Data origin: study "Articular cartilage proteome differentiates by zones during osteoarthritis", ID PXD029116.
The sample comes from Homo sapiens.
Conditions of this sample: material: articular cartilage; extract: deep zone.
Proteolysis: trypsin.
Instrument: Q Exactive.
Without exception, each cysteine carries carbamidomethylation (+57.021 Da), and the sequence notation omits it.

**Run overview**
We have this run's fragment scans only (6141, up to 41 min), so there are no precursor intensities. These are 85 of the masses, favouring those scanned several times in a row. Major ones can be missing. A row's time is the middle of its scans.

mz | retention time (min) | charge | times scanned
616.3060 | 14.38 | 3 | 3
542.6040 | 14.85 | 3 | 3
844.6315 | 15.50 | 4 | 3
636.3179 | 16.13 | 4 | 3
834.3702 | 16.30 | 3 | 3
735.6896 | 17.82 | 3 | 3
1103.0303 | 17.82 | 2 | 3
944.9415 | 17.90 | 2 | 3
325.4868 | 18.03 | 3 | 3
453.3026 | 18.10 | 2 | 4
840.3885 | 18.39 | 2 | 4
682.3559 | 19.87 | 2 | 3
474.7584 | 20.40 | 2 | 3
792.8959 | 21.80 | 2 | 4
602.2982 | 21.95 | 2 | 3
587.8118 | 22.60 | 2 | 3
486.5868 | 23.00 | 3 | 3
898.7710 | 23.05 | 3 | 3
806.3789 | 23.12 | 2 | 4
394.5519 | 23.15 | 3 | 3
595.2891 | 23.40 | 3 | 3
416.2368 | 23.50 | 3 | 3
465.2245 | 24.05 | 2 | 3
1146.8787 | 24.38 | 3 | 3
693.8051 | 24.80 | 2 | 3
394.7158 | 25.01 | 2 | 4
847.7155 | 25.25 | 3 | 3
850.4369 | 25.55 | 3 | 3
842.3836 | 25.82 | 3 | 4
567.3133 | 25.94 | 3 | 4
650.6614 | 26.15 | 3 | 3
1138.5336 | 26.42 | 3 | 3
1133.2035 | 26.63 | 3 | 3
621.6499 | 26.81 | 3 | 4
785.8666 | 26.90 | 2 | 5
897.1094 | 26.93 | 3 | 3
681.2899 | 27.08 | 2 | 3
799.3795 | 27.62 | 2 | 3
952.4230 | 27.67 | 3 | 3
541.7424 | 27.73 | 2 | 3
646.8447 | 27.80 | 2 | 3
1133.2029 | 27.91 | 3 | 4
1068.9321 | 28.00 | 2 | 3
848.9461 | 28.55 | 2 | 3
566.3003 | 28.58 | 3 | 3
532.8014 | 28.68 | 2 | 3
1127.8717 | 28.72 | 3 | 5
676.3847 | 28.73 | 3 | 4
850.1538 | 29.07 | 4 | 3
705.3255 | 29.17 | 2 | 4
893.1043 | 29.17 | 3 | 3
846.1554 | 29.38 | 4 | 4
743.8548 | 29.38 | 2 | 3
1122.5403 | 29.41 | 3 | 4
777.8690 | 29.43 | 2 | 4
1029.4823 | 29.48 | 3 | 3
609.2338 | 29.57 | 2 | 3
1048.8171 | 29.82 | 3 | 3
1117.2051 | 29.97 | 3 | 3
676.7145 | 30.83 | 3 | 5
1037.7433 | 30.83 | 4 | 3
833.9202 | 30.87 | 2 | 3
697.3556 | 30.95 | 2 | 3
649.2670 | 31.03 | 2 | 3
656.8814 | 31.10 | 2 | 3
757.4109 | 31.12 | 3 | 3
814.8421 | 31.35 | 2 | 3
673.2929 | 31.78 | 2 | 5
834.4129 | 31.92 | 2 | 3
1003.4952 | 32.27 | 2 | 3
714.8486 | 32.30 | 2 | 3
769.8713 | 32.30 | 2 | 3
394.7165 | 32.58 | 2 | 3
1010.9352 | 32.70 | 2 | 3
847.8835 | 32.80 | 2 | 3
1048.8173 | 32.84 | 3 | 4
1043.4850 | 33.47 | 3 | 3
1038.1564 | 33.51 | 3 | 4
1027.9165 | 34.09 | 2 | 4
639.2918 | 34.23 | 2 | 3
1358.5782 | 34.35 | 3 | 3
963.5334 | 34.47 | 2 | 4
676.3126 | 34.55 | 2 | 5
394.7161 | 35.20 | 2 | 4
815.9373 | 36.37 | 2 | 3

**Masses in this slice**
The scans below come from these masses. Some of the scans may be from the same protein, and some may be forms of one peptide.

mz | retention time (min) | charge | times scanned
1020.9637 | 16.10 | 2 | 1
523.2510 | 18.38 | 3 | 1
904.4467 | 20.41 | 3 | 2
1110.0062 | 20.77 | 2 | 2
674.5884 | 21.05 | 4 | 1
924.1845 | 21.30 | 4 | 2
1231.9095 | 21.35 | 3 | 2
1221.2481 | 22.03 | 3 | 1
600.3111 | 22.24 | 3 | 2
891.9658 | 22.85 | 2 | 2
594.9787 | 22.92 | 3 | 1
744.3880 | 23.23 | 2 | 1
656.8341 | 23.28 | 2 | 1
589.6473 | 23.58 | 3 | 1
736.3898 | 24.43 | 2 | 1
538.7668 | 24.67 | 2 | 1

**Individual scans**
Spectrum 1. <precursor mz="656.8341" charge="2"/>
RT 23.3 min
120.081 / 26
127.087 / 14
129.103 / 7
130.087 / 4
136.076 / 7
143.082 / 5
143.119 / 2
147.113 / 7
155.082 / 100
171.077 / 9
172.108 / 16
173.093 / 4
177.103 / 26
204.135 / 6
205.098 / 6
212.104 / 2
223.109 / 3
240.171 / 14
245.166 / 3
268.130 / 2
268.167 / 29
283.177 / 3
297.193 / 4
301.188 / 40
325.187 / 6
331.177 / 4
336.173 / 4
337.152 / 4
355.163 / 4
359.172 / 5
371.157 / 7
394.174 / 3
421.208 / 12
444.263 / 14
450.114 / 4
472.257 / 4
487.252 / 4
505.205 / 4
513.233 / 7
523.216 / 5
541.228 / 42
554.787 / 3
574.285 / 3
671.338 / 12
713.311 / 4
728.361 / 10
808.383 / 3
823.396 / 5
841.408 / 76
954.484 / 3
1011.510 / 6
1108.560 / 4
Assigned peaks: 147.11 is y1, 204.14 is y2, 301.19 is y3, 487.25 is y5, 574.29 is y6, 671.34 is y7, 336.17 is y7++, 728.36 is y8, 841.41 is y9, 421.21 is y9++, 954.48 is y10, 1011.51 is y11, 1108.56 is y12, 554.79 is y12++, 205.10 is b2, 359.17 is b4, 472.26 is b5, 129.10 is y1-H2O, 130.09 is y1-NH3, 283.18 is y3-H2O, 823.40 is y9-H2O, 177.10 is a2, 331.18 is a4, 444.26 is a5, 127.09 is int. PG-CO, 143.08 is int. P[Oxidation]G-CO, 155.08 is int. PG, 171.08 is int. P[Oxidation]G, 268.13 is int. P[Oxidation]GP, 268.17 is int. PGL, 355.16 is int. P[Oxidation]GPS, 371.16 is int. PSGE, 541.23 is int. P[Oxidation]GPSGE, 120.08 is imm(F)
Proposed peptide: GFPGLP[Oxidation]GPSGEPGK
Assignment confidence: very likely, 90%
From: Collagen alpha-1(II) chain (COL2A1, P02458) (or a close relative)

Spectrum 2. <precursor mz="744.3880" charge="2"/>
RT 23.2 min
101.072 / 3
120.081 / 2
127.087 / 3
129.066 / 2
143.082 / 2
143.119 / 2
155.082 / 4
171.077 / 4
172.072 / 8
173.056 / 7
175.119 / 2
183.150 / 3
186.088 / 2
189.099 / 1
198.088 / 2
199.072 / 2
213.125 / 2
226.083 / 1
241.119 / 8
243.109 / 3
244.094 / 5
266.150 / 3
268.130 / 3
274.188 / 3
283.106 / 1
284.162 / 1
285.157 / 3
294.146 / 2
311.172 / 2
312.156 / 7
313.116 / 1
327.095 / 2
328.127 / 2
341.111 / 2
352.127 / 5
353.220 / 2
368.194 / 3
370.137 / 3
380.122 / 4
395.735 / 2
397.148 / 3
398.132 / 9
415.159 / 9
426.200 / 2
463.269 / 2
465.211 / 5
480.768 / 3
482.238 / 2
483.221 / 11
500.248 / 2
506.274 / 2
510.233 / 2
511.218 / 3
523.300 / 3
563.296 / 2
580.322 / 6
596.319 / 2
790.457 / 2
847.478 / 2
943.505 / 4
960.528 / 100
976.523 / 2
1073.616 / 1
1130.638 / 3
Assigned peaks: 175.12 is y1, 523.30 is y5, 580.32 is y6, 790.46 is y8, 395.74 is y8++, 847.48 is y9, 960.53 is y10, 480.77 is y10++, 1073.62 is y11, 1130.64 is y12, 173.06 is b2, 244.09 is b3, 415.16 is b5, 506.27 is y5-NH3, 563.30 is y6-NH3, 943.51 is y10-NH3, 226.08 is b3-H2O, 341.11 is b4-NH3, 397.15 is b5-H2O, 398.13 is b5-NH3, 510.23 is b6-H2O, 511.22 is b6-NH3, 101.07 is int. GA-CO, 127.09 is int. GP-CO, 129.07 is int. GA, 143.08 is int. P[Oxidation]G-CO, 155.08 is int. GP, 171.08 is int. P[Oxidation]G, 172.07 is int. NG, 186.09 is int. AN, 243.11 is int. GAN, 268.13 is int. P[Oxidation]GP, 284.16 is int. GIP[Oxidation], 285.16 is int. NGI
Proposed peptide: DGANGIP[Oxidation]GPIGPPGPR
Assignment confidence: likely, 75%
From: Collagen alpha-1(II) chain (COL2A1, P02458), if the peptide is right

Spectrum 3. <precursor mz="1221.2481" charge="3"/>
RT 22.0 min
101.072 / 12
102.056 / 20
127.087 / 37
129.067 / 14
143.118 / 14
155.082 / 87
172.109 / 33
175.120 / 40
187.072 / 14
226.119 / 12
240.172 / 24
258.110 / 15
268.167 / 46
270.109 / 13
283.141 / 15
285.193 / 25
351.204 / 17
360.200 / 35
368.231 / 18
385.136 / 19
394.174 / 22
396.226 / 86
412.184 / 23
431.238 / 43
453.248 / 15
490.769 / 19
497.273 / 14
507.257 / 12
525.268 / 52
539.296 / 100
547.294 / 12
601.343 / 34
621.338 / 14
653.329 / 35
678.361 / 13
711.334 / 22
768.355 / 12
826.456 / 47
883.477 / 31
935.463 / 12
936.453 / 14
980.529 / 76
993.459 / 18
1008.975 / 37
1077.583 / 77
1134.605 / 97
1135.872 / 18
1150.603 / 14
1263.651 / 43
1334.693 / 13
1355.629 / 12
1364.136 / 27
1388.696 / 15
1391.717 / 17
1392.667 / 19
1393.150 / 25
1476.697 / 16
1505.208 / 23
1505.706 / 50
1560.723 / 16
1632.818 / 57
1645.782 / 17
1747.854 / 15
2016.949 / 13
Assigned peaks: 175.12 is y1, 360.20 is y3, 431.24 is y4, 601.34 is y6, 826.46 is y8, 883.48 is y9, 980.53 is y10, 490.77 is y10++, 1077.58 is y11, 539.30 is y11++, 1134.61 is y12, 1263.65 is y13, 1334.69 is y14, 1391.72 is y15, 1632.82 is y18, 1747.85 is y19, 2016.95 is y22, 1008.98 is y22++, 1364.14 is y29++, 1476.70 is y32++, 1505.21 is y33++, 129.07 is b2, 258.11 is b3, 412.18 is b5, 525.27 is b6, 653.33 is b7, 935.46 is b11, 1645.78 is b18, 1355.63 is y29-NH3++, 1560.72 is y34-NH3++, 394.17 is b5-H2O, 507.26 is b6-H2O, 101.07 is a2, 497.27 is a6, 127.09 is int. PG-CO, 155.08 is int. PG, 187.07 is int. GE, 226.12 is int. PQ, 268.17 is int. PGL, 270.11 is int. PGD, 283.14 is int. QGP, 385.14 is int. PGDD, 396.23 is int. PGLQ, 453.25 is int. PGLQG, 102.06 is imm(E), 1505.71 is y33++ isotope
Proposed peptide: AGEPGLQGPAGPP[Oxidation]GEKGEPGDDGPSGAEGPPGPQGLAGQR
Assignment confidence: likely, 65%
From: Collagen alpha-1(II) chain (COL2A1, P02458), if the peptide is right

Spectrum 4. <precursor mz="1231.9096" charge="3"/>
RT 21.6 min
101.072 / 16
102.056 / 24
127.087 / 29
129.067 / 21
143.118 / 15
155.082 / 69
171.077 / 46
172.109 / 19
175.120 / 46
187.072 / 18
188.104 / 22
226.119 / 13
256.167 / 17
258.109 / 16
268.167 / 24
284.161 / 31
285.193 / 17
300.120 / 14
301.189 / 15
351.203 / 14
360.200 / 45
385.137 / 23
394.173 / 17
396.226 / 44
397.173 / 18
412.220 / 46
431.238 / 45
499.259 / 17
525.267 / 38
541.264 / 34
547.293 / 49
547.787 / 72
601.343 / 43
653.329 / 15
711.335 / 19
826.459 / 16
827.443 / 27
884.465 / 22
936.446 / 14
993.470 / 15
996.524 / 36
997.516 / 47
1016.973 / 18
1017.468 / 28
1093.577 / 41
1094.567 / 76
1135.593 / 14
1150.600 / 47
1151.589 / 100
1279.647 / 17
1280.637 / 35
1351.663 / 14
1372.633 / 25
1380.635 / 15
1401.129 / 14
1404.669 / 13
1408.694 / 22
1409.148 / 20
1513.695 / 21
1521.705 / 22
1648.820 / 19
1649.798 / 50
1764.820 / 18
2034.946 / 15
Assigned peaks: 175.12 is y1, 360.20 is y3, 431.24 is y4, 601.34 is y6, 826.46 is y8, 996.52 is y10, 1093.58 is y11, 547.29 is y11++, 1150.60 is y12, 1279.65 is y13, 1648.82 is y18, 1016.97 is y22++, 129.07 is b2, 258.11 is b3, 525.27 is b6, 653.33 is b7, 394.17 is b5-H2O, 101.07 is a2, 226.12 is int. GPA, 268.17 is int. PGL, 300.12 is int. P[Oxidation]GE, 385.14 is int. PGDD, 396.23 is int. PGLQ, 397.17 is int. EGPP[Oxidation], 412.22 is int. KGEP, 541.26 is int. P[Oxidation]P[Oxidation]GEK, 102.06 is imm(E), 1017.47 is y22++ isotope
Proposed peptide: AGEPGLQGPAGP[Oxidation]P[Oxidation]GEKGEPGDDGPSGAEGPP[Oxidation]GPQGLAGQR
Assignment confidence: long shot, 10%
Could also be: AGEPGLQGP[Oxidation]AGPP[Oxidation]GEKGEPGDDGPSGAEGPP[Oxidation]GPQGLAGQR [long shot, 10%]; AGEPGLQGPAGPP[Oxidation]GEKGEP[Oxidation]GDDGPSGAEGPP[Oxidation]GPQGLAGQR [long shot, 10%]
From: Collagen alpha-1(II) chain (COL2A1, P02458), if the peptide is right

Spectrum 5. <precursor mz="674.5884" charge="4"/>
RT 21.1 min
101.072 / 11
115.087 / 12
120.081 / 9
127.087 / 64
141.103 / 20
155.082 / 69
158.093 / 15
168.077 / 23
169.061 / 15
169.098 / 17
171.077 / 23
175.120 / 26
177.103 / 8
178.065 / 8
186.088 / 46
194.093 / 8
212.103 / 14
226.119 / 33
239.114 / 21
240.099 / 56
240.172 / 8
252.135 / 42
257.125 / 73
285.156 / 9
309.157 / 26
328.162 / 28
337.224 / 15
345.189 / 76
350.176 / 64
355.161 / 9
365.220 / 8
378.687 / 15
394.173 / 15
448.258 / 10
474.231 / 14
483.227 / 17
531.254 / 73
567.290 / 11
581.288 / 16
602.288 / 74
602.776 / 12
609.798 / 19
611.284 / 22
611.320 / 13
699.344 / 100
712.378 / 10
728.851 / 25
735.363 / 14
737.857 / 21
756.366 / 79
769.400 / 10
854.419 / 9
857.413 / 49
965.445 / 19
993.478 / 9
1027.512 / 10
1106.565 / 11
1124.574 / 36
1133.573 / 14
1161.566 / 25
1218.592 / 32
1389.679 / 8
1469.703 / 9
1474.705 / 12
Assigned peaks: 175.12 is y1, 345.19 is y3, 474.23 is y4, 531.25 is y5, 602.29 is y6, 699.34 is y7, 350.18 is y7++, 756.37 is y8, 378.69 is y8++, 857.41 is y9, 1027.51 is y11, 1124.57 is y12, 611.32 is y13++, 186.09 is b2, 257.13 is b3, 611.28 is b14++, 1474.71 is b17, 737.86 is b17++, 328.16 is y3-NH3, 1106.57 is y12-H2O, 168.08 is b2-H2O, 169.06 is b2-NH3, 239.11 is b3-H2O, 240.10 is b3-NH3, 394.17 is b5-NH3, 602.78 is b14-NH3++, 728.85 is b17-H2O++, 854.42 is b20-H2O++, 101.07 is a1, 158.09 is a2, 127.09 is int. PG-CO, 141.10 is int. AP-CO, 155.08 is int. PG, 169.10 is int. AP, 171.08 is int. P[Oxidation]G, 226.12 is int. GAP, 252.14 is int. GPP, 309.16 is int. GPPG, 355.16 is int. PAGE, 365.22 is int. PPGL, 448.26 is int. PVGPP
Proposed peptide: QGAPGASGDRGPP[Oxidation]GPVGPPGLTGPAGEP[Oxidation]GR
Assignment confidence: long shot, 30%
From: Collagen alpha-1(II) chain (COL2A1, P02458), if the peptide is right

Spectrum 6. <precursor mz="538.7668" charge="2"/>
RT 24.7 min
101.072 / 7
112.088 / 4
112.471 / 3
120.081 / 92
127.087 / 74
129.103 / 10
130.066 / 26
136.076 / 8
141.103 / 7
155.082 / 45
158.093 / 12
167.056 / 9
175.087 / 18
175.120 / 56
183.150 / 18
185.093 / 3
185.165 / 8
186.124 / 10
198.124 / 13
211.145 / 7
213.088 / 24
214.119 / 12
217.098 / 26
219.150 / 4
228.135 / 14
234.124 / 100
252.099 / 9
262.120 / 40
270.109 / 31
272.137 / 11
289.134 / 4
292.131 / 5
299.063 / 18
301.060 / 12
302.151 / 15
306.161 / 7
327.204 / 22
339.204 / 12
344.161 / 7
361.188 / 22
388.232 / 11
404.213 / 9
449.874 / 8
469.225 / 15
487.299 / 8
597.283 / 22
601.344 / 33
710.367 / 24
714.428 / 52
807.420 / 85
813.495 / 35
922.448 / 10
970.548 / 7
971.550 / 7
Assigned peaks: 175.12 is y1, 306.16 is y2, 469.23 is y3, 597.28 is y4, 710.37 is y5, 807.42 is y6, 404.21 is y6++, 922.45 is y7, 155.08 is b2, 270.11 is b3, 158.09 is y1-NH3, 289.13 is y2-NH3, 252.10 is b3-H2O, 127.09 is a2, 339.20 is int. PLQ, 101.07 is imm(Q), 112.09 is imm(R-NH3), 136.08 is imm(Y)
Proposed peptide: GPDPLQYMR
Assignment confidence: near certain, 99%
From: Collagen alpha-1(II) chain (COL2A1, P02458)

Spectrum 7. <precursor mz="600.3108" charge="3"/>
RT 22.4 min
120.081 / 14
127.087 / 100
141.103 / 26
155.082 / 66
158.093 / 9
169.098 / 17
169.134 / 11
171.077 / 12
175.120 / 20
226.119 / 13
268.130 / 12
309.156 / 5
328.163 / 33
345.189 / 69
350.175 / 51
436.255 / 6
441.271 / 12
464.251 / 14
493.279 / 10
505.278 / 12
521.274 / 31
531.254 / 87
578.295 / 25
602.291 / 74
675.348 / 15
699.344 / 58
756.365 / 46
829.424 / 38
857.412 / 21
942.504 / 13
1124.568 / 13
Assigned peaks: 175.12 is y1, 345.19 is y3, 531.25 is y5, 602.29 is y6, 699.34 is y7, 350.18 is y7++, 756.37 is y8, 857.41 is y9, 1124.57 is y12, 155.08 is b2, 268.13 is b3, 521.27 is b6, 578.30 is b7, 675.35 is b8, 829.42 is b10, 942.50 is b11, 158.09 is y1-NH3, 328.16 is y3-NH3, 127.09 is a2, 493.28 is a6, 141.10 is int. PA-CO, 169.10 is int. PA, 171.08 is int. P[Oxidation]G, 226.12 is int. GPA, 309.16 is int. GPPG, 464.25 is int. PP[Oxidation]GPV, 505.28 is int. PVGPPG
Proposed peptide: GPP[Oxidation]GPVGPPGLTGPAGEP[Oxidation]GR
Assignment confidence: toss-up, 55%
Could also be: GPPGP[Oxidation]VGPPGLTGPAGEP[Oxidation]GR [long shot, 10%]
From: Collagen alpha-1(II) chain (COL2A1, P02458), if the peptide is right

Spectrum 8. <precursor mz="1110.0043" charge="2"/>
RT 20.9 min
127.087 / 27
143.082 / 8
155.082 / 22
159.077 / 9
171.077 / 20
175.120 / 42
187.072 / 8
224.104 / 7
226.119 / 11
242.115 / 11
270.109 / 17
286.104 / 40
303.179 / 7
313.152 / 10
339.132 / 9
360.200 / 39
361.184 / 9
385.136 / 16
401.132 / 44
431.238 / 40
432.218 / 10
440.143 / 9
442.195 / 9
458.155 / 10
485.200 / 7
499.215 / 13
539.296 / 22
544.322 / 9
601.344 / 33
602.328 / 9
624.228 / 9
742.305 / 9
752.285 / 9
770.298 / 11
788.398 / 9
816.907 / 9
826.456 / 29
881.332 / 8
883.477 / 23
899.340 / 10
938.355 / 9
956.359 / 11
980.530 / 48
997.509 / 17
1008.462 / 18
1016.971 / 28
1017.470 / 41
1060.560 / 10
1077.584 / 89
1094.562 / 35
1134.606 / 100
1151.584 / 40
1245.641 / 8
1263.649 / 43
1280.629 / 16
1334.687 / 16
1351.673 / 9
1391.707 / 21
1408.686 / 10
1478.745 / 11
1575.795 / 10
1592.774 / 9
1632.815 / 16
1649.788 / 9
Assigned peaks: 175.12 is y1, 303.18 is y2, 360.20 is y3, 431.24 is y4, 544.32 is y5, 601.34 is y6, 826.46 is y8, 883.48 is y9, 980.53 is y10, 1077.58 is y11, 1134.61 is y12, 1263.65 is y13, 1334.69 is y14, 1391.71 is y15, 1478.75 is y16, 1575.80 is y17, 788.40 is y17++, 1632.82 is y18, 816.91 is y18++, 1016.97 is y22++, 187.07 is b2, 956.36 is b11, 1060.56 is y11-NH3, 1245.64 is y13-H2O, 1008.46 is y22-NH3++, 339.13 is b4-H2O, 938.36 is b11-H2O, 159.08 is a2, 127.09 is int. GP-CO, 143.08 is int. P[Oxidation]G-CO, 155.08 is int. GP, 171.08 is int. P[Oxidation]G, 224.10 is int. GPS-H2O, 226.12 is int. PQ, 242.12 is int. GPS, 270.11 is int. DGP, 286.10 is int. P[Oxidation]GD, 313.15 is int. PSGA, 385.14 is int. DDGP, 401.13 is int. P[Oxidation]GDD, 442.20 is int. PSGAE, 458.16 is int. P[Oxidation]GDDG, 499.22 is int. PSGAEG, 1017.47 is y22++ isotope
Proposed peptide: GEP[Oxidation]GDDGPSGAEGPPGPQGLAGQR
Assignment confidence: likely, 70%
From: Collagen alpha-1(II) chain (COL2A1, P02458), if the peptide is right

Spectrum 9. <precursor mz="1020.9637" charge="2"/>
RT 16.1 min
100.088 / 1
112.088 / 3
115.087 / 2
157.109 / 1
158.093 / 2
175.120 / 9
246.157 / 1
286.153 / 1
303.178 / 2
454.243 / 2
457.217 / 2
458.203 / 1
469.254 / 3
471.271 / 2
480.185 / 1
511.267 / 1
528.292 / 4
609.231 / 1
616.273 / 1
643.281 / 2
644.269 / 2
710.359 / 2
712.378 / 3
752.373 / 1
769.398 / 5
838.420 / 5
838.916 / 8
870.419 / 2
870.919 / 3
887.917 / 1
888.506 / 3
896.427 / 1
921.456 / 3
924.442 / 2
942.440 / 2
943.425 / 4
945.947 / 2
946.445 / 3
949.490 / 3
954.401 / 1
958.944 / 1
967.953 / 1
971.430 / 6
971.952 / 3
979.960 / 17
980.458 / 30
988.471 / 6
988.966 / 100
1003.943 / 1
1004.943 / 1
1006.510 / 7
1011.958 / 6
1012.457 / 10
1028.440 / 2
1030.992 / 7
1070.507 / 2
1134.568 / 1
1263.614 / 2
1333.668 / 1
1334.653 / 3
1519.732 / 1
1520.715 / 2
Assigned peaks: 175.12 is y1, 246.16 is y2, 303.18 is y3, 471.27 is y5, 528.29 is y6, 712.38 is y8, 769.40 is y9, 1070.51 is y12, 870.42 is y19++, 458.20 is b4, 644.27 is b6, 971.43 is b10, 1028.44 is b11, 157.11 is y1-H2O, 158.09 is y1-NH3, 286.15 is y3-NH3, 454.24 is y5-NH3, 511.27 is y6-NH3, 752.37 is y9-NH3, 949.49 is y11-CH4SO, 1006.51 is y12-CH4SO, 1134.57 is y13-CH4SO, 1333.67 is y16-CH4SO, 1519.73 is y18-CH4SO, 838.42 is y19-CH4SO++, 954.40 is b10-NH3, 616.27 is a6, 943.43 is a10, 988.97 is precursor-CH4SO++, 1011.96 is precursor-H2O++, 1012.46 is precursor-NH3++, 112.09 is imm(R-NH3), 838.92 is y19-CH4SO++ isotope, 870.92 is y19++ isotope
Proposed peptide: Q[Deamidated]GDRGEAGAQGPM[Oxidation]GPSGPAGAR
Assignment confidence: toss-up, 40%
Could also be: QGDRGEAGAQ[Deamidated]GPM[Oxidation]GPSGPAGAR [long shot, 30%]; QGDRGEAGAQ[Deamidated]GP[Oxidation]MGPSGPAGAR [long shot, 25%]
From: Collagen alpha-1(II) chain (COL2A1, P02458)

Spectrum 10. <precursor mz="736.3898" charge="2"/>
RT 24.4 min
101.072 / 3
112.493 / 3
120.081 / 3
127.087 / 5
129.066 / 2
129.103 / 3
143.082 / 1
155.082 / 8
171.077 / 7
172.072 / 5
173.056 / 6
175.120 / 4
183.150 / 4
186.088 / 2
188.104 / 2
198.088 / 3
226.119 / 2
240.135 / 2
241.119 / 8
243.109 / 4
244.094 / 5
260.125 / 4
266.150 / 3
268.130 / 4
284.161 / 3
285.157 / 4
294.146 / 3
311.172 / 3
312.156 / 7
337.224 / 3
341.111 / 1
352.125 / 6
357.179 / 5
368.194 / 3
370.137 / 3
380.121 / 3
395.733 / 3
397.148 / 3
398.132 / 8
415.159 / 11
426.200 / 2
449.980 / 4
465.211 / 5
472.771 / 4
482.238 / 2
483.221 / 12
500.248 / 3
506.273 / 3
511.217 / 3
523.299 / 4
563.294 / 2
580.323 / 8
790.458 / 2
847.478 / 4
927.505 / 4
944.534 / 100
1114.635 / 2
Assigned peaks: 175.12 is y1, 523.30 is y5, 580.32 is y6, 790.46 is y8, 395.73 is y8++, 847.48 is y9, 944.53 is y10, 472.77 is y10++, 1114.64 is y12, 173.06 is b2, 244.09 is b3, 415.16 is b5, 506.27 is y5-NH3, 563.29 is y6-NH3, 927.51 is y10-NH3, 341.11 is b4-NH3, 397.15 is b5-H2O, 398.13 is b5-NH3, 511.22 is b6-NH3, 101.07 is int. GA-CO, 127.09 is int. PG-CO, 129.07 is int. GA, 155.08 is int. PG, 172.07 is int. NG, 186.09 is int. AN, 243.11 is int. GAN, 285.16 is int. NGI
Proposed peptide: DGANGIPGPIGPPGPR
Assignment confidence: near certain, 99%
From: Collagen alpha-1(II) chain (COL2A1, P02458)

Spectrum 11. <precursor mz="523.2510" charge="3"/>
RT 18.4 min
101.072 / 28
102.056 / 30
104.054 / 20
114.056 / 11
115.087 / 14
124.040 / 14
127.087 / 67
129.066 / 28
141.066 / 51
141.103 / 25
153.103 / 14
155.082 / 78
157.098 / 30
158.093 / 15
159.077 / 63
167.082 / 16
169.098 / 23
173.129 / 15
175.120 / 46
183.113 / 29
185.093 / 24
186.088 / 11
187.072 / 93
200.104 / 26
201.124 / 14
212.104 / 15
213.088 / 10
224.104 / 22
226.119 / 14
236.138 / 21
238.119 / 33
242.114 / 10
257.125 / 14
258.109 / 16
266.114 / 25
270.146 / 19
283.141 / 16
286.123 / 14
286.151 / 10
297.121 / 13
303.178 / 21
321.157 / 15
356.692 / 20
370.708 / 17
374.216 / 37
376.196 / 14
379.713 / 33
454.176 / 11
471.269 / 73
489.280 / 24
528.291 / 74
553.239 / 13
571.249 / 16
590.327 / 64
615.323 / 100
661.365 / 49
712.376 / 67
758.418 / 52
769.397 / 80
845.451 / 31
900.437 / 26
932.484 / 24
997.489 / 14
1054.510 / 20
Assigned peaks: 175.12 is y1, 303.18 is y3, 374.22 is y4, 471.27 is y5, 236.14 is y5++, 528.29 is y6, 615.32 is y7, 712.38 is y8, 356.69 is y8++, 769.40 is y9, 900.44 is y10, 997.49 is y11, 1054.51 is y12, 187.07 is b2, 258.11 is b3, 571.25 is b7, 158.09 is y1-NH3, 286.15 is y3-NH3, 376.20 is y9-H2O++, 297.12 is b4-H2O, 553.24 is b7-H2O, 159.08 is a2, 127.09 is int. GP-CO, 129.07 is int. AG, 141.10 is int. PA-CO, 155.08 is int. GP, 157.10 is int. PS-CO, 167.08 is int. PS-H2O, 169.10 is int. PA, 185.09 is int. PS, 186.09 is int. QG, 200.10 is int. AQ, 224.10 is int. GPS-H2O, 226.12 is int. GPA, 242.11 is int. GPS, 257.13 is int. GAQ, 283.14 is int. QGP, 286.12 is int. GPM, 101.07 is imm(Q), 102.06 is imm(E), 104.05 is imm(M)
Proposed peptide: GEAGAQGPMGPSGPAGAR
Assignment confidence: near certain, 99%
From: Collagen alpha-1(II) chain (COL2A1, P02458)
Further peaks fit a co-eluting peptide: LSSPATLNSR [z=2] - 201.12 is b2, 489.28 is y4, 590.33 is y5, 661.37 is y6, 758.42 is y7, 845.45 is y8, 932.48 is y9

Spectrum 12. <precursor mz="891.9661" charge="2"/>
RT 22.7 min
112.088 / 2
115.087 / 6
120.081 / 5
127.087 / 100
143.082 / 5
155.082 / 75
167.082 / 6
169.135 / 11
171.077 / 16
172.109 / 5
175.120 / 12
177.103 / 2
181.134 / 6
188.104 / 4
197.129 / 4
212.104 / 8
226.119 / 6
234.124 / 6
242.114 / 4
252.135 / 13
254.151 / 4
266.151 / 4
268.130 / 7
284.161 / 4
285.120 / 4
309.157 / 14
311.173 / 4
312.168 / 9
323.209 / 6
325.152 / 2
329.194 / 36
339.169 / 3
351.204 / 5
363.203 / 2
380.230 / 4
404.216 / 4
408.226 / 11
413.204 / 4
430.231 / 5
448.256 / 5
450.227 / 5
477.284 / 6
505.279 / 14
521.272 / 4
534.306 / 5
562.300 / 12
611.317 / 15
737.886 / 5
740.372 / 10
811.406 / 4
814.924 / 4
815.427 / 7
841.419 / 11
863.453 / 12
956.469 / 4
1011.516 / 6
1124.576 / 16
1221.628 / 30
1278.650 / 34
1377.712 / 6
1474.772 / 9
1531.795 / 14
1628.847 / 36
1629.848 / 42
Assigned peaks: 175.12 is y1, 329.19 is y3, 740.37 is y8, 841.42 is y9, 1124.58 is y12, 1221.63 is y13, 611.32 is y13++, 1278.65 is y14, 1377.71 is y15, 1474.77 is y16, 737.89 is y16++, 1531.80 is y17, 1628.85 is y18, 814.92 is y18++, 863.45 is y19++, 155.08 is b2, 252.14 is b3, 309.16 is b4, 505.28 is b6, 562.30 is b7, 312.17 is y3-NH3, 234.12 is b3-H2O, 811.41 is b10-H2O, 127.09 is a2, 477.28 is a6, 534.31 is a7, 143.08 is int. P[Oxidation]G-CO, 169.14 is int. PV-CO, 171.08 is int. P[Oxidation]G, 197.13 is int. PV, 226.12 is int. GPA, 254.15 is int. GPV, 268.13 is int. GPP[Oxidation], 284.16 is int. P[Oxidation]GL, 311.17 is int. GPVG, 325.15 is int. GPP[Oxidation]G, 351.20 is int. PGPV, 408.23 is int. PGPVG, 448.26 is int. PPGPV, 521.27 is int. PVGPP[Oxidation]G, 112.09 is imm(R-NH3), 815.43 is y18++ isotope, 1629.85 is y18 isotope
Proposed peptide: GPPGPVGPP[Oxidation]GLTGPAGEPGR
Assignment confidence: likely, 75%
From: Collagen alpha-1(II) chain (COL2A1, P02458), if the peptide is right

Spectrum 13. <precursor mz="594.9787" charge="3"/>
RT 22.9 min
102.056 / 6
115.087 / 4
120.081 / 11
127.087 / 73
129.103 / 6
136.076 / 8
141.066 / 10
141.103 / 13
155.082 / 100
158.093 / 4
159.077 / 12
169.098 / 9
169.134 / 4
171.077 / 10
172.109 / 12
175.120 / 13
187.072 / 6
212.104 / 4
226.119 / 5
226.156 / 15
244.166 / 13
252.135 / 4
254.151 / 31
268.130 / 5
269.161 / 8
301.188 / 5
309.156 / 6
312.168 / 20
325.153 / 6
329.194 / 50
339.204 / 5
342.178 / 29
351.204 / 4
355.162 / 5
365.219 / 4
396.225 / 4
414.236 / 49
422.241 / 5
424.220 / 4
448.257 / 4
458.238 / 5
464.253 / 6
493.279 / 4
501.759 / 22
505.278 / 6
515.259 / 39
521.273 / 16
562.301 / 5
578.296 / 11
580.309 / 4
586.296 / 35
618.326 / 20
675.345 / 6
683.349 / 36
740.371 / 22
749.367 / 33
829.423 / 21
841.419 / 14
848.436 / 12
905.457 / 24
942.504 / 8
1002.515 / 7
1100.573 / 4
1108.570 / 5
Assigned peaks: 175.12 is y1, 329.19 is y3, 458.24 is y4, 515.26 is y5, 586.30 is y6, 683.35 is y7, 342.18 is y7++, 740.37 is y8, 841.42 is y9, 1108.57 is y12, 155.08 is b2, 268.13 is b3, 325.15 is b4, 521.27 is b6, 578.30 is b7, 675.35 is b8, 829.42 is b10, 942.50 is b11, 1100.57 is b13, 158.09 is y1-NH3, 312.17 is y3-NH3, 127.09 is a2, 493.28 is a6, 141.07 is int. TG-H2O, 141.10 is int. PA-CO, 159.08 is int. TG, 169.10 is int. PA, 171.08 is int. P[Oxidation]G, 187.07 is int. GE, 226.12 is int. GPA, 252.14 is int. GPP, 254.15 is int. GPV, 309.16 is int. GPPG, 351.20 is int. PVGP, 355.16 is int. PAGE, 365.22 is int. PPGL, 424.22 is int. P[Oxidation]GPVG, 448.26 is int. PVGPP, 464.25 is int. PP[Oxidation]GPV, 505.28 is int. PVGPPG, 102.06 is imm(E)
Proposed peptide: GPP[Oxidation]GPVGPPGLTGPAGEPGR
Assignment confidence: toss-up, 55%
Could also be: GPPGPVGPP[Oxidation]GLTGPAGEPGR [long shot, 5%]
From: Collagen alpha-1(II) chain (COL2A1, P02458), if the peptide is right

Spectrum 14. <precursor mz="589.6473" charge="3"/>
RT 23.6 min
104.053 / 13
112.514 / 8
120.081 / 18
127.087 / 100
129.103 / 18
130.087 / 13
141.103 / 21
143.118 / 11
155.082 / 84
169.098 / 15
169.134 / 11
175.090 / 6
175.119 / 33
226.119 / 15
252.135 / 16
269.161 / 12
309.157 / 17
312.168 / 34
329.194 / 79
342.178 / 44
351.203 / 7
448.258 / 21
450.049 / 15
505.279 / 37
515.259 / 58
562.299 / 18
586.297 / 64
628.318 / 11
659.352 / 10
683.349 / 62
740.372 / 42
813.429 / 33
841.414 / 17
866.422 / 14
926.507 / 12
Assigned peaks: 175.12 is y1, 329.19 is y3, 515.26 is y5, 586.30 is y6, 683.35 is y7, 342.18 is y7++, 740.37 is y8, 841.41 is y9, 155.08 is b2, 252.14 is b3, 309.16 is b4, 505.28 is b6, 562.30 is b7, 659.35 is b8, 813.43 is b10, 926.51 is b11, 312.17 is y3-NH3, 127.09 is a2, 141.10 is int. PA-CO, 169.10 is int. PA, 226.12 is int. GPA, 351.20 is int. PGPV, 448.26 is int. PPGPV
Proposed peptide: GPPGPVGPPGLTGPAGEPGR
Assignment confidence: near certain, 98%
From: Collagen alpha-1(II) chain (COL2A1, P02458)

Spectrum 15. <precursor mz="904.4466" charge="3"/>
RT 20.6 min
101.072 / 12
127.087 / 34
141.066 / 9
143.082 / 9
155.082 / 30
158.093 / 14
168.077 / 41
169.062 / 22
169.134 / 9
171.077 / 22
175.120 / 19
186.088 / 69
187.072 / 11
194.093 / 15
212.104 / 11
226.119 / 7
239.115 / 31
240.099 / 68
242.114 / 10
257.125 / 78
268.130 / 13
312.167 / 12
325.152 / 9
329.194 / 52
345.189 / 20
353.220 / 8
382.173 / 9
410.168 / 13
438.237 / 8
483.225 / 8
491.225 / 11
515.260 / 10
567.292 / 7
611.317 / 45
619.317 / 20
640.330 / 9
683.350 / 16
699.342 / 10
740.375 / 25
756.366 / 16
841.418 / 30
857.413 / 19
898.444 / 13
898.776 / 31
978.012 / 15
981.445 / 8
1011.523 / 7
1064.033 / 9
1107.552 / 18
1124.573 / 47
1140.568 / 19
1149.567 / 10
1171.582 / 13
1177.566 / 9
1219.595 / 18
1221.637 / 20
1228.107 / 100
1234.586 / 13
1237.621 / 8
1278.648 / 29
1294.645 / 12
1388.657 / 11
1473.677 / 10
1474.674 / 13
Against scan 14, this peptide measures about 944.40 Da heavier. Recurring here: that scan's y1, y3, y5, y7, y8 and y9.
Assigned peaks: 175.12 is y1, 329.19 is y3, 515.26 is y5, 683.35 is y7, 740.38 is y8, 841.42 is y9, 1011.52 is y11, 1124.57 is y12, 1221.64 is y13, 611.32 is y13++, 1278.65 is y14, 978.01 is y21++, 1064.03 is y23++, 1107.55 is y24++, 1171.58 is y26++, 1228.11 is y27++, 186.09 is b2, 257.13 is b3, 312.17 is y3-NH3, 1219.60 is y27-NH3++, 168.08 is b2-H2O, 169.06 is b2-NH3, 239.12 is b3-H2O, 240.10 is b3-NH3, 410.17 is b5-NH3, 1473.68 is b17-NH3, 101.07 is a1, 158.09 is a2, 898.44 is precursor-H2O+++, 898.78 is precursor-NH3+++, 127.09 is int. GP-CO, 143.08 is int. P[Oxidation]G-CO, 155.08 is int. GP, 171.08 is int. P[Oxidation]G, 187.07 is int. GE, 226.12 is int. GPA, 242.11 is int. GAP[Oxidation], 268.13 is int. GPP[Oxidation], 325.15 is int. GPP[Oxidation]G, 1474.67 is b17-NH3 isotope
Proposed peptide: QGAP[Oxidation]GASGDRGPP[Oxidation]GPVGPP[Oxidation]GLTGPAGEPGR
Assignment confidence: likely, 65%
From: Collagen alpha-1(II) chain (COL2A1, P02458), if the peptide is right

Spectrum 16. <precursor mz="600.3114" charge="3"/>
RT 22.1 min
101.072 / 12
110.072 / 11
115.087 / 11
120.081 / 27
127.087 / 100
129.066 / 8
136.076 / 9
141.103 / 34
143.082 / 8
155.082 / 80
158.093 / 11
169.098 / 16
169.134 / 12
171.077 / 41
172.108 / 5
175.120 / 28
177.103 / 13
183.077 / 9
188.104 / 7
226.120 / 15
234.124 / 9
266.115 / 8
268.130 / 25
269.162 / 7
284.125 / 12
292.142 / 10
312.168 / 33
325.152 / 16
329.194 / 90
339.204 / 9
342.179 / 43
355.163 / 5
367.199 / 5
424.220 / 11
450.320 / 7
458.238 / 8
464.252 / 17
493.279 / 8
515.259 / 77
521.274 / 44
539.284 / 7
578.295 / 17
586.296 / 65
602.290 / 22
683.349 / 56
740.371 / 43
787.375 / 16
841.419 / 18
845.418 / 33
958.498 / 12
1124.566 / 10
Compared with scan 14, the neutral mass is about 31.99 Da heavier. Shared peaks include that scan's y1, y3, y5, y6, y7, y7++, y8 and y9. Moved by the same mass: that scan's b10 to 845.42, b11 to 958.50.
Assigned peaks: 175.12 is y1, 329.19 is y3, 458.24 is y4, 515.26 is y5, 586.30 is y6, 683.35 is y7, 342.18 is y7++, 740.37 is y8, 841.42 is y9, 1124.57 is y12, 155.08 is b2, 268.13 is b3, 325.15 is b4, 521.27 is b6, 578.30 is b7, 845.42 is b10, 958.50 is b11, 158.09 is y1-NH3, 312.17 is y3-NH3, 127.09 is a2, 493.28 is a6, 101.07 is int. AG-CO, 129.07 is int. AG, 141.10 is int. PA-CO, 143.08 is int. P[Oxidation]G-CO, 169.10 is int. PA, 171.08 is int. P[Oxidation]G, 226.12 is int. GPA, 266.12 is int. GEP-H2O, 284.13 is int. GEP, 355.16 is int. PAGE, 367.20 is int. P[Oxidation]GPV, 424.22 is int. P[Oxidation]GPVG, 464.25 is int. PP[Oxidation]GPV, 539.28 is int. PP[Oxidation]GLTG
Proposed peptide: GPP[Oxidation]GPVGPP[Oxidation]GLTGPAGEPGR
Assignment confidence: likely, 65%
From: Collagen alpha-1(II) chain (COL2A1, P02458), if the peptide is right

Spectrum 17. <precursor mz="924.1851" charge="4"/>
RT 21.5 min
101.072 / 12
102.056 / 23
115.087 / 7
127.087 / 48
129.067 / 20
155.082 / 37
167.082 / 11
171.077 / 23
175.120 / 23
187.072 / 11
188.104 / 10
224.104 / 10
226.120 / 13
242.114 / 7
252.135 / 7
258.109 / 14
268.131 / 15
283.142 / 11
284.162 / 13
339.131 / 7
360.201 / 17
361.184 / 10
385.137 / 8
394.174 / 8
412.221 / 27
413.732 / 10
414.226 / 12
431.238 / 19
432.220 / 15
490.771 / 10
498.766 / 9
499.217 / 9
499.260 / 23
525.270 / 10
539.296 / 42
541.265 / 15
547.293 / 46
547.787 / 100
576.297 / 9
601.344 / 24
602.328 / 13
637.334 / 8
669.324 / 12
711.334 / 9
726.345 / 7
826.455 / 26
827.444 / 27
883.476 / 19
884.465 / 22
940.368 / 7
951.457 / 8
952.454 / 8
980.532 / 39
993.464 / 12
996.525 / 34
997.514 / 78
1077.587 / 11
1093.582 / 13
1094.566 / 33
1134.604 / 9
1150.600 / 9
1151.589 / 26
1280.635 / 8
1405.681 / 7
Assigned peaks: 175.12 is y1, 360.20 is y3, 431.24 is y4, 601.34 is y6, 826.46 is y8, 413.73 is y8++, 883.48 is y9, 996.53 is y10, 498.77 is y10++, 1093.58 is y11, 547.29 is y11++, 1150.60 is y12, 129.07 is b2, 258.11 is b3, 541.27 is b6, 669.32 is b7, 726.35 is b8, 951.46 is b11, 101.07 is a2, 224.10 is int. GPS-H2O, 226.12 is int. GPA, 242.11 is int. GPS, 268.13 is int. GPP[Oxidation], 283.14 is int. QGP, 284.16 is int. P[Oxidation]GL, 385.14 is int. PGDD, 412.22 is int. P[Oxidation]GLQ, 499.22 is int. PSGAEG, 525.27 is int. PP[Oxidation]GEK, 102.06 is imm(E), 952.45 is b11 isotope
Proposed peptide: AGEP[Oxidation]GLQGPAGPP[Oxidation]GEKGEPGDDGPSGAEGPP[Oxidation]GPQGLAGQR
Assignment confidence: long shot, 10%
Could also be: AGEP[Oxidation]GLQGPAGPP[Oxidation]GEKGEP[Oxidation]GDDGPSGAEGPPGPQGLAGQR [long shot, 10%]; AGEP[Oxidation]GLQGPAGPPGEKGEP[Oxidation]GDDGPSGAEGPP[Oxidation]GPQGLAGQR [long shot, 10%]
From: Collagen alpha-1(II) chain (COL2A1, P02458), if the peptide is right

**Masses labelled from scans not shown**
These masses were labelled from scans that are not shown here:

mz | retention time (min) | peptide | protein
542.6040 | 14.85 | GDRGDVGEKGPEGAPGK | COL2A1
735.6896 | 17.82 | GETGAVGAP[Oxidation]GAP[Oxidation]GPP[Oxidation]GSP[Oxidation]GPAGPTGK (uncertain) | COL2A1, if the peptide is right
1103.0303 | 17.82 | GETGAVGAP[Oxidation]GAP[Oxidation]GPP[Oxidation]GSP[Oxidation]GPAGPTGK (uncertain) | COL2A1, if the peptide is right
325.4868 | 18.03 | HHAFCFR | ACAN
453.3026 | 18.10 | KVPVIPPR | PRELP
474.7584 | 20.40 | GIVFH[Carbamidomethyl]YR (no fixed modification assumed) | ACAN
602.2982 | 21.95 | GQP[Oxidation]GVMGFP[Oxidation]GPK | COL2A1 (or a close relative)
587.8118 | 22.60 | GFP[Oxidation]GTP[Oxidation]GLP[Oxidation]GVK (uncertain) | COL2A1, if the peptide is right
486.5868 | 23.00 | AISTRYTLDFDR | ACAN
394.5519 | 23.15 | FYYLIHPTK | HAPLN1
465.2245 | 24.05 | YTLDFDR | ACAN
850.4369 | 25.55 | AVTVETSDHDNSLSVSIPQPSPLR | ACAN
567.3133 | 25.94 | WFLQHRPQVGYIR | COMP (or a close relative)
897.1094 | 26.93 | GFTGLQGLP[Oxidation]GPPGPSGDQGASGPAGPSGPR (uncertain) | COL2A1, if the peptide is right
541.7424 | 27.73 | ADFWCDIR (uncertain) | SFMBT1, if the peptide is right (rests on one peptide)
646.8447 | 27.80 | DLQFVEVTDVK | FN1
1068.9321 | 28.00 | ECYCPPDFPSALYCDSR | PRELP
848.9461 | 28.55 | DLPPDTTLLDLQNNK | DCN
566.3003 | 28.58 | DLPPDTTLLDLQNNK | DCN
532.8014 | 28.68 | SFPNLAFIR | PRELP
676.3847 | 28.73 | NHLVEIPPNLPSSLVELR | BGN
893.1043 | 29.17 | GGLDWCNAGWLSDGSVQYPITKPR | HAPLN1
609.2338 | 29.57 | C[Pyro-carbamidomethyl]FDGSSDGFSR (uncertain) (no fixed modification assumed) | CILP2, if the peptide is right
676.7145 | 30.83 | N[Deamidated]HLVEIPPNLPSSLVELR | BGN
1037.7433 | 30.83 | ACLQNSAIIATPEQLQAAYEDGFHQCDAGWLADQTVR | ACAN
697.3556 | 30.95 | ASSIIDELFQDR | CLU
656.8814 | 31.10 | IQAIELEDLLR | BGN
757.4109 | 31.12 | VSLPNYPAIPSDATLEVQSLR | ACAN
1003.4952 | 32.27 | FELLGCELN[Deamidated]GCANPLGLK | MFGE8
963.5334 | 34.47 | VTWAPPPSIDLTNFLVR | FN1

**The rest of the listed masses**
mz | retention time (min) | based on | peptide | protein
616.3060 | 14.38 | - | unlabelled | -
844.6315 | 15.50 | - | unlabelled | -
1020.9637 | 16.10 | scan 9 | Q[Deamidated]GDRGEAGAQGPM[Oxidation]GPSGPAGAR (site uncertain) | COL2A1
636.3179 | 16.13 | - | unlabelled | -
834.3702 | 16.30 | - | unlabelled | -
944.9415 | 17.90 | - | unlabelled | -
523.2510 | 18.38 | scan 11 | GEAGAQGPMGPSGPAGAR | COL2A1
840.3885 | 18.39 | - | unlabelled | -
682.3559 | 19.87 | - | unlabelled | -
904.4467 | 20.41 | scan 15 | QGAP[Oxidation]GASGDRGPP[Oxidation]GPVGPP[Oxidation]GLTGPAGEPGR (uncertain) | COL2A1, if the peptide is right
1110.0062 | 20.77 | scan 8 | GEP[Oxidation]GDDGPSGAEGPPGPQGLAGQR (uncertain) | COL2A1, if the peptide is right
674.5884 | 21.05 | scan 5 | QGAPGASGDRGPP[Oxidation]GPVGPPGLTGPAGEP[Oxidation]GR (only a guess) | COL2A1, if the peptide is right
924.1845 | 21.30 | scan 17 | AGEP[Oxidation]GLQGPAGPP[Oxidation]GEKGEPGDDGPSGAEGPP[Oxidation]GPQGLAGQR (only a guess) | COL2A1, if the peptide is right
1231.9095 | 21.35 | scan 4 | AGEPGLQGPAGP[Oxidation]P[Oxidation]GEKGEPGDDGPSGAEGPP[Oxidation]GPQGLAGQR (only a guess) | COL2A1, if the peptide is right
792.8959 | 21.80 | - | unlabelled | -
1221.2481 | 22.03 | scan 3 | AGEPGLQGPAGPP[Oxidation]GEKGEPGDDGPSGAEGPPGPQGLAGQR (uncertain) | COL2A1, if the peptide is right
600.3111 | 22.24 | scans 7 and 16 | GPP[Oxidation]GPVGPP[Oxidation]GLTGPAGEPGR (uncertain) | COL2A1, if the peptide is right
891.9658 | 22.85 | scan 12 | GPPGPVGPP[Oxidation]GLTGPAGEPGR (uncertain) | COL2A1, if the peptide is right
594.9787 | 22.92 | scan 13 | GPP[Oxidation]GPVGPPGLTGPAGEPGR (uncertain) | COL2A1, if the peptide is right
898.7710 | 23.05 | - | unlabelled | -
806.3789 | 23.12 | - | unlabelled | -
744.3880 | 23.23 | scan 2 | DGANGIP[Oxidation]GPIGPPGPR (uncertain) | COL2A1, if the peptide is right
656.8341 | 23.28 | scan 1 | GFPGLP[Oxidation]GPSGEPGK | COL2A1 (or a close relative)
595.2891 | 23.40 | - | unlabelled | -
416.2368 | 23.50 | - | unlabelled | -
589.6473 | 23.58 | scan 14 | GPPGPVGPPGLTGPAGEPGR | COL2A1
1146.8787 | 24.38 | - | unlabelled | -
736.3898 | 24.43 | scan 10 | DGANGIPGPIGPPGPR | COL2A1
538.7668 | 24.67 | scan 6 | GPDPLQYMR | COL2A1
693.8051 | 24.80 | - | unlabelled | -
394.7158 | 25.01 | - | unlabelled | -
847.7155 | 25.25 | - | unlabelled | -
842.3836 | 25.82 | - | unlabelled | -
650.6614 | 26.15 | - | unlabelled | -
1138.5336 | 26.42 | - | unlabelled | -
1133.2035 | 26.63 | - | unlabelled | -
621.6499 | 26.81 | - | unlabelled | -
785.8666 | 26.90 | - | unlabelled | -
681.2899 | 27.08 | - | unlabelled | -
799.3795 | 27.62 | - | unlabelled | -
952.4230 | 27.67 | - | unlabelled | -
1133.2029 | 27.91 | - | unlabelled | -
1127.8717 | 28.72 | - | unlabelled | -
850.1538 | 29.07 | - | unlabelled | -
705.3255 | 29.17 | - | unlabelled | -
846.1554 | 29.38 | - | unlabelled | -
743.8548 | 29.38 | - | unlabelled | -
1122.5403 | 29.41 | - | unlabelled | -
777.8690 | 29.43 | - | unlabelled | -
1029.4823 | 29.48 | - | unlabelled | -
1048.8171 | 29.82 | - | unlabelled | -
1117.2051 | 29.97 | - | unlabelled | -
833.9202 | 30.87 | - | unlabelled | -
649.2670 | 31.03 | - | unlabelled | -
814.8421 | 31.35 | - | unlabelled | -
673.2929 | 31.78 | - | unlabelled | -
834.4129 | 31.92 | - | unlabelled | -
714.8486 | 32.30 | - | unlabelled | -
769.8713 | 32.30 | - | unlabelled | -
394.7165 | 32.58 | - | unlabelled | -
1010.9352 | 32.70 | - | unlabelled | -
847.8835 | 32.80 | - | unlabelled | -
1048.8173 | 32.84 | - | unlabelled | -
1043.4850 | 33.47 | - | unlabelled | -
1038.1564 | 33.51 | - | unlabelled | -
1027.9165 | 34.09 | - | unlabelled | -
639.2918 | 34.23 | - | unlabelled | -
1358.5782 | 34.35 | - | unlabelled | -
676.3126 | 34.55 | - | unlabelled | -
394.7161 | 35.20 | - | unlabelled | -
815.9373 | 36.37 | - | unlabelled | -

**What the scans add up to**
- Scans 1, 6, 9, 10, 11 and 14: 6 peptides of Collagen alpha-1(II) chain (COL2A1, P02458). These scans cover residues 993-1006, 1017-1036, 1085-1106, 1175-1190 and 1232-1240 of its 1487 residues. 1 of the peptides could also come from a close relative. Scans 2, 3, 4, 5, 7, 8, 12, 13, 15, 16 and 17 may belong here too.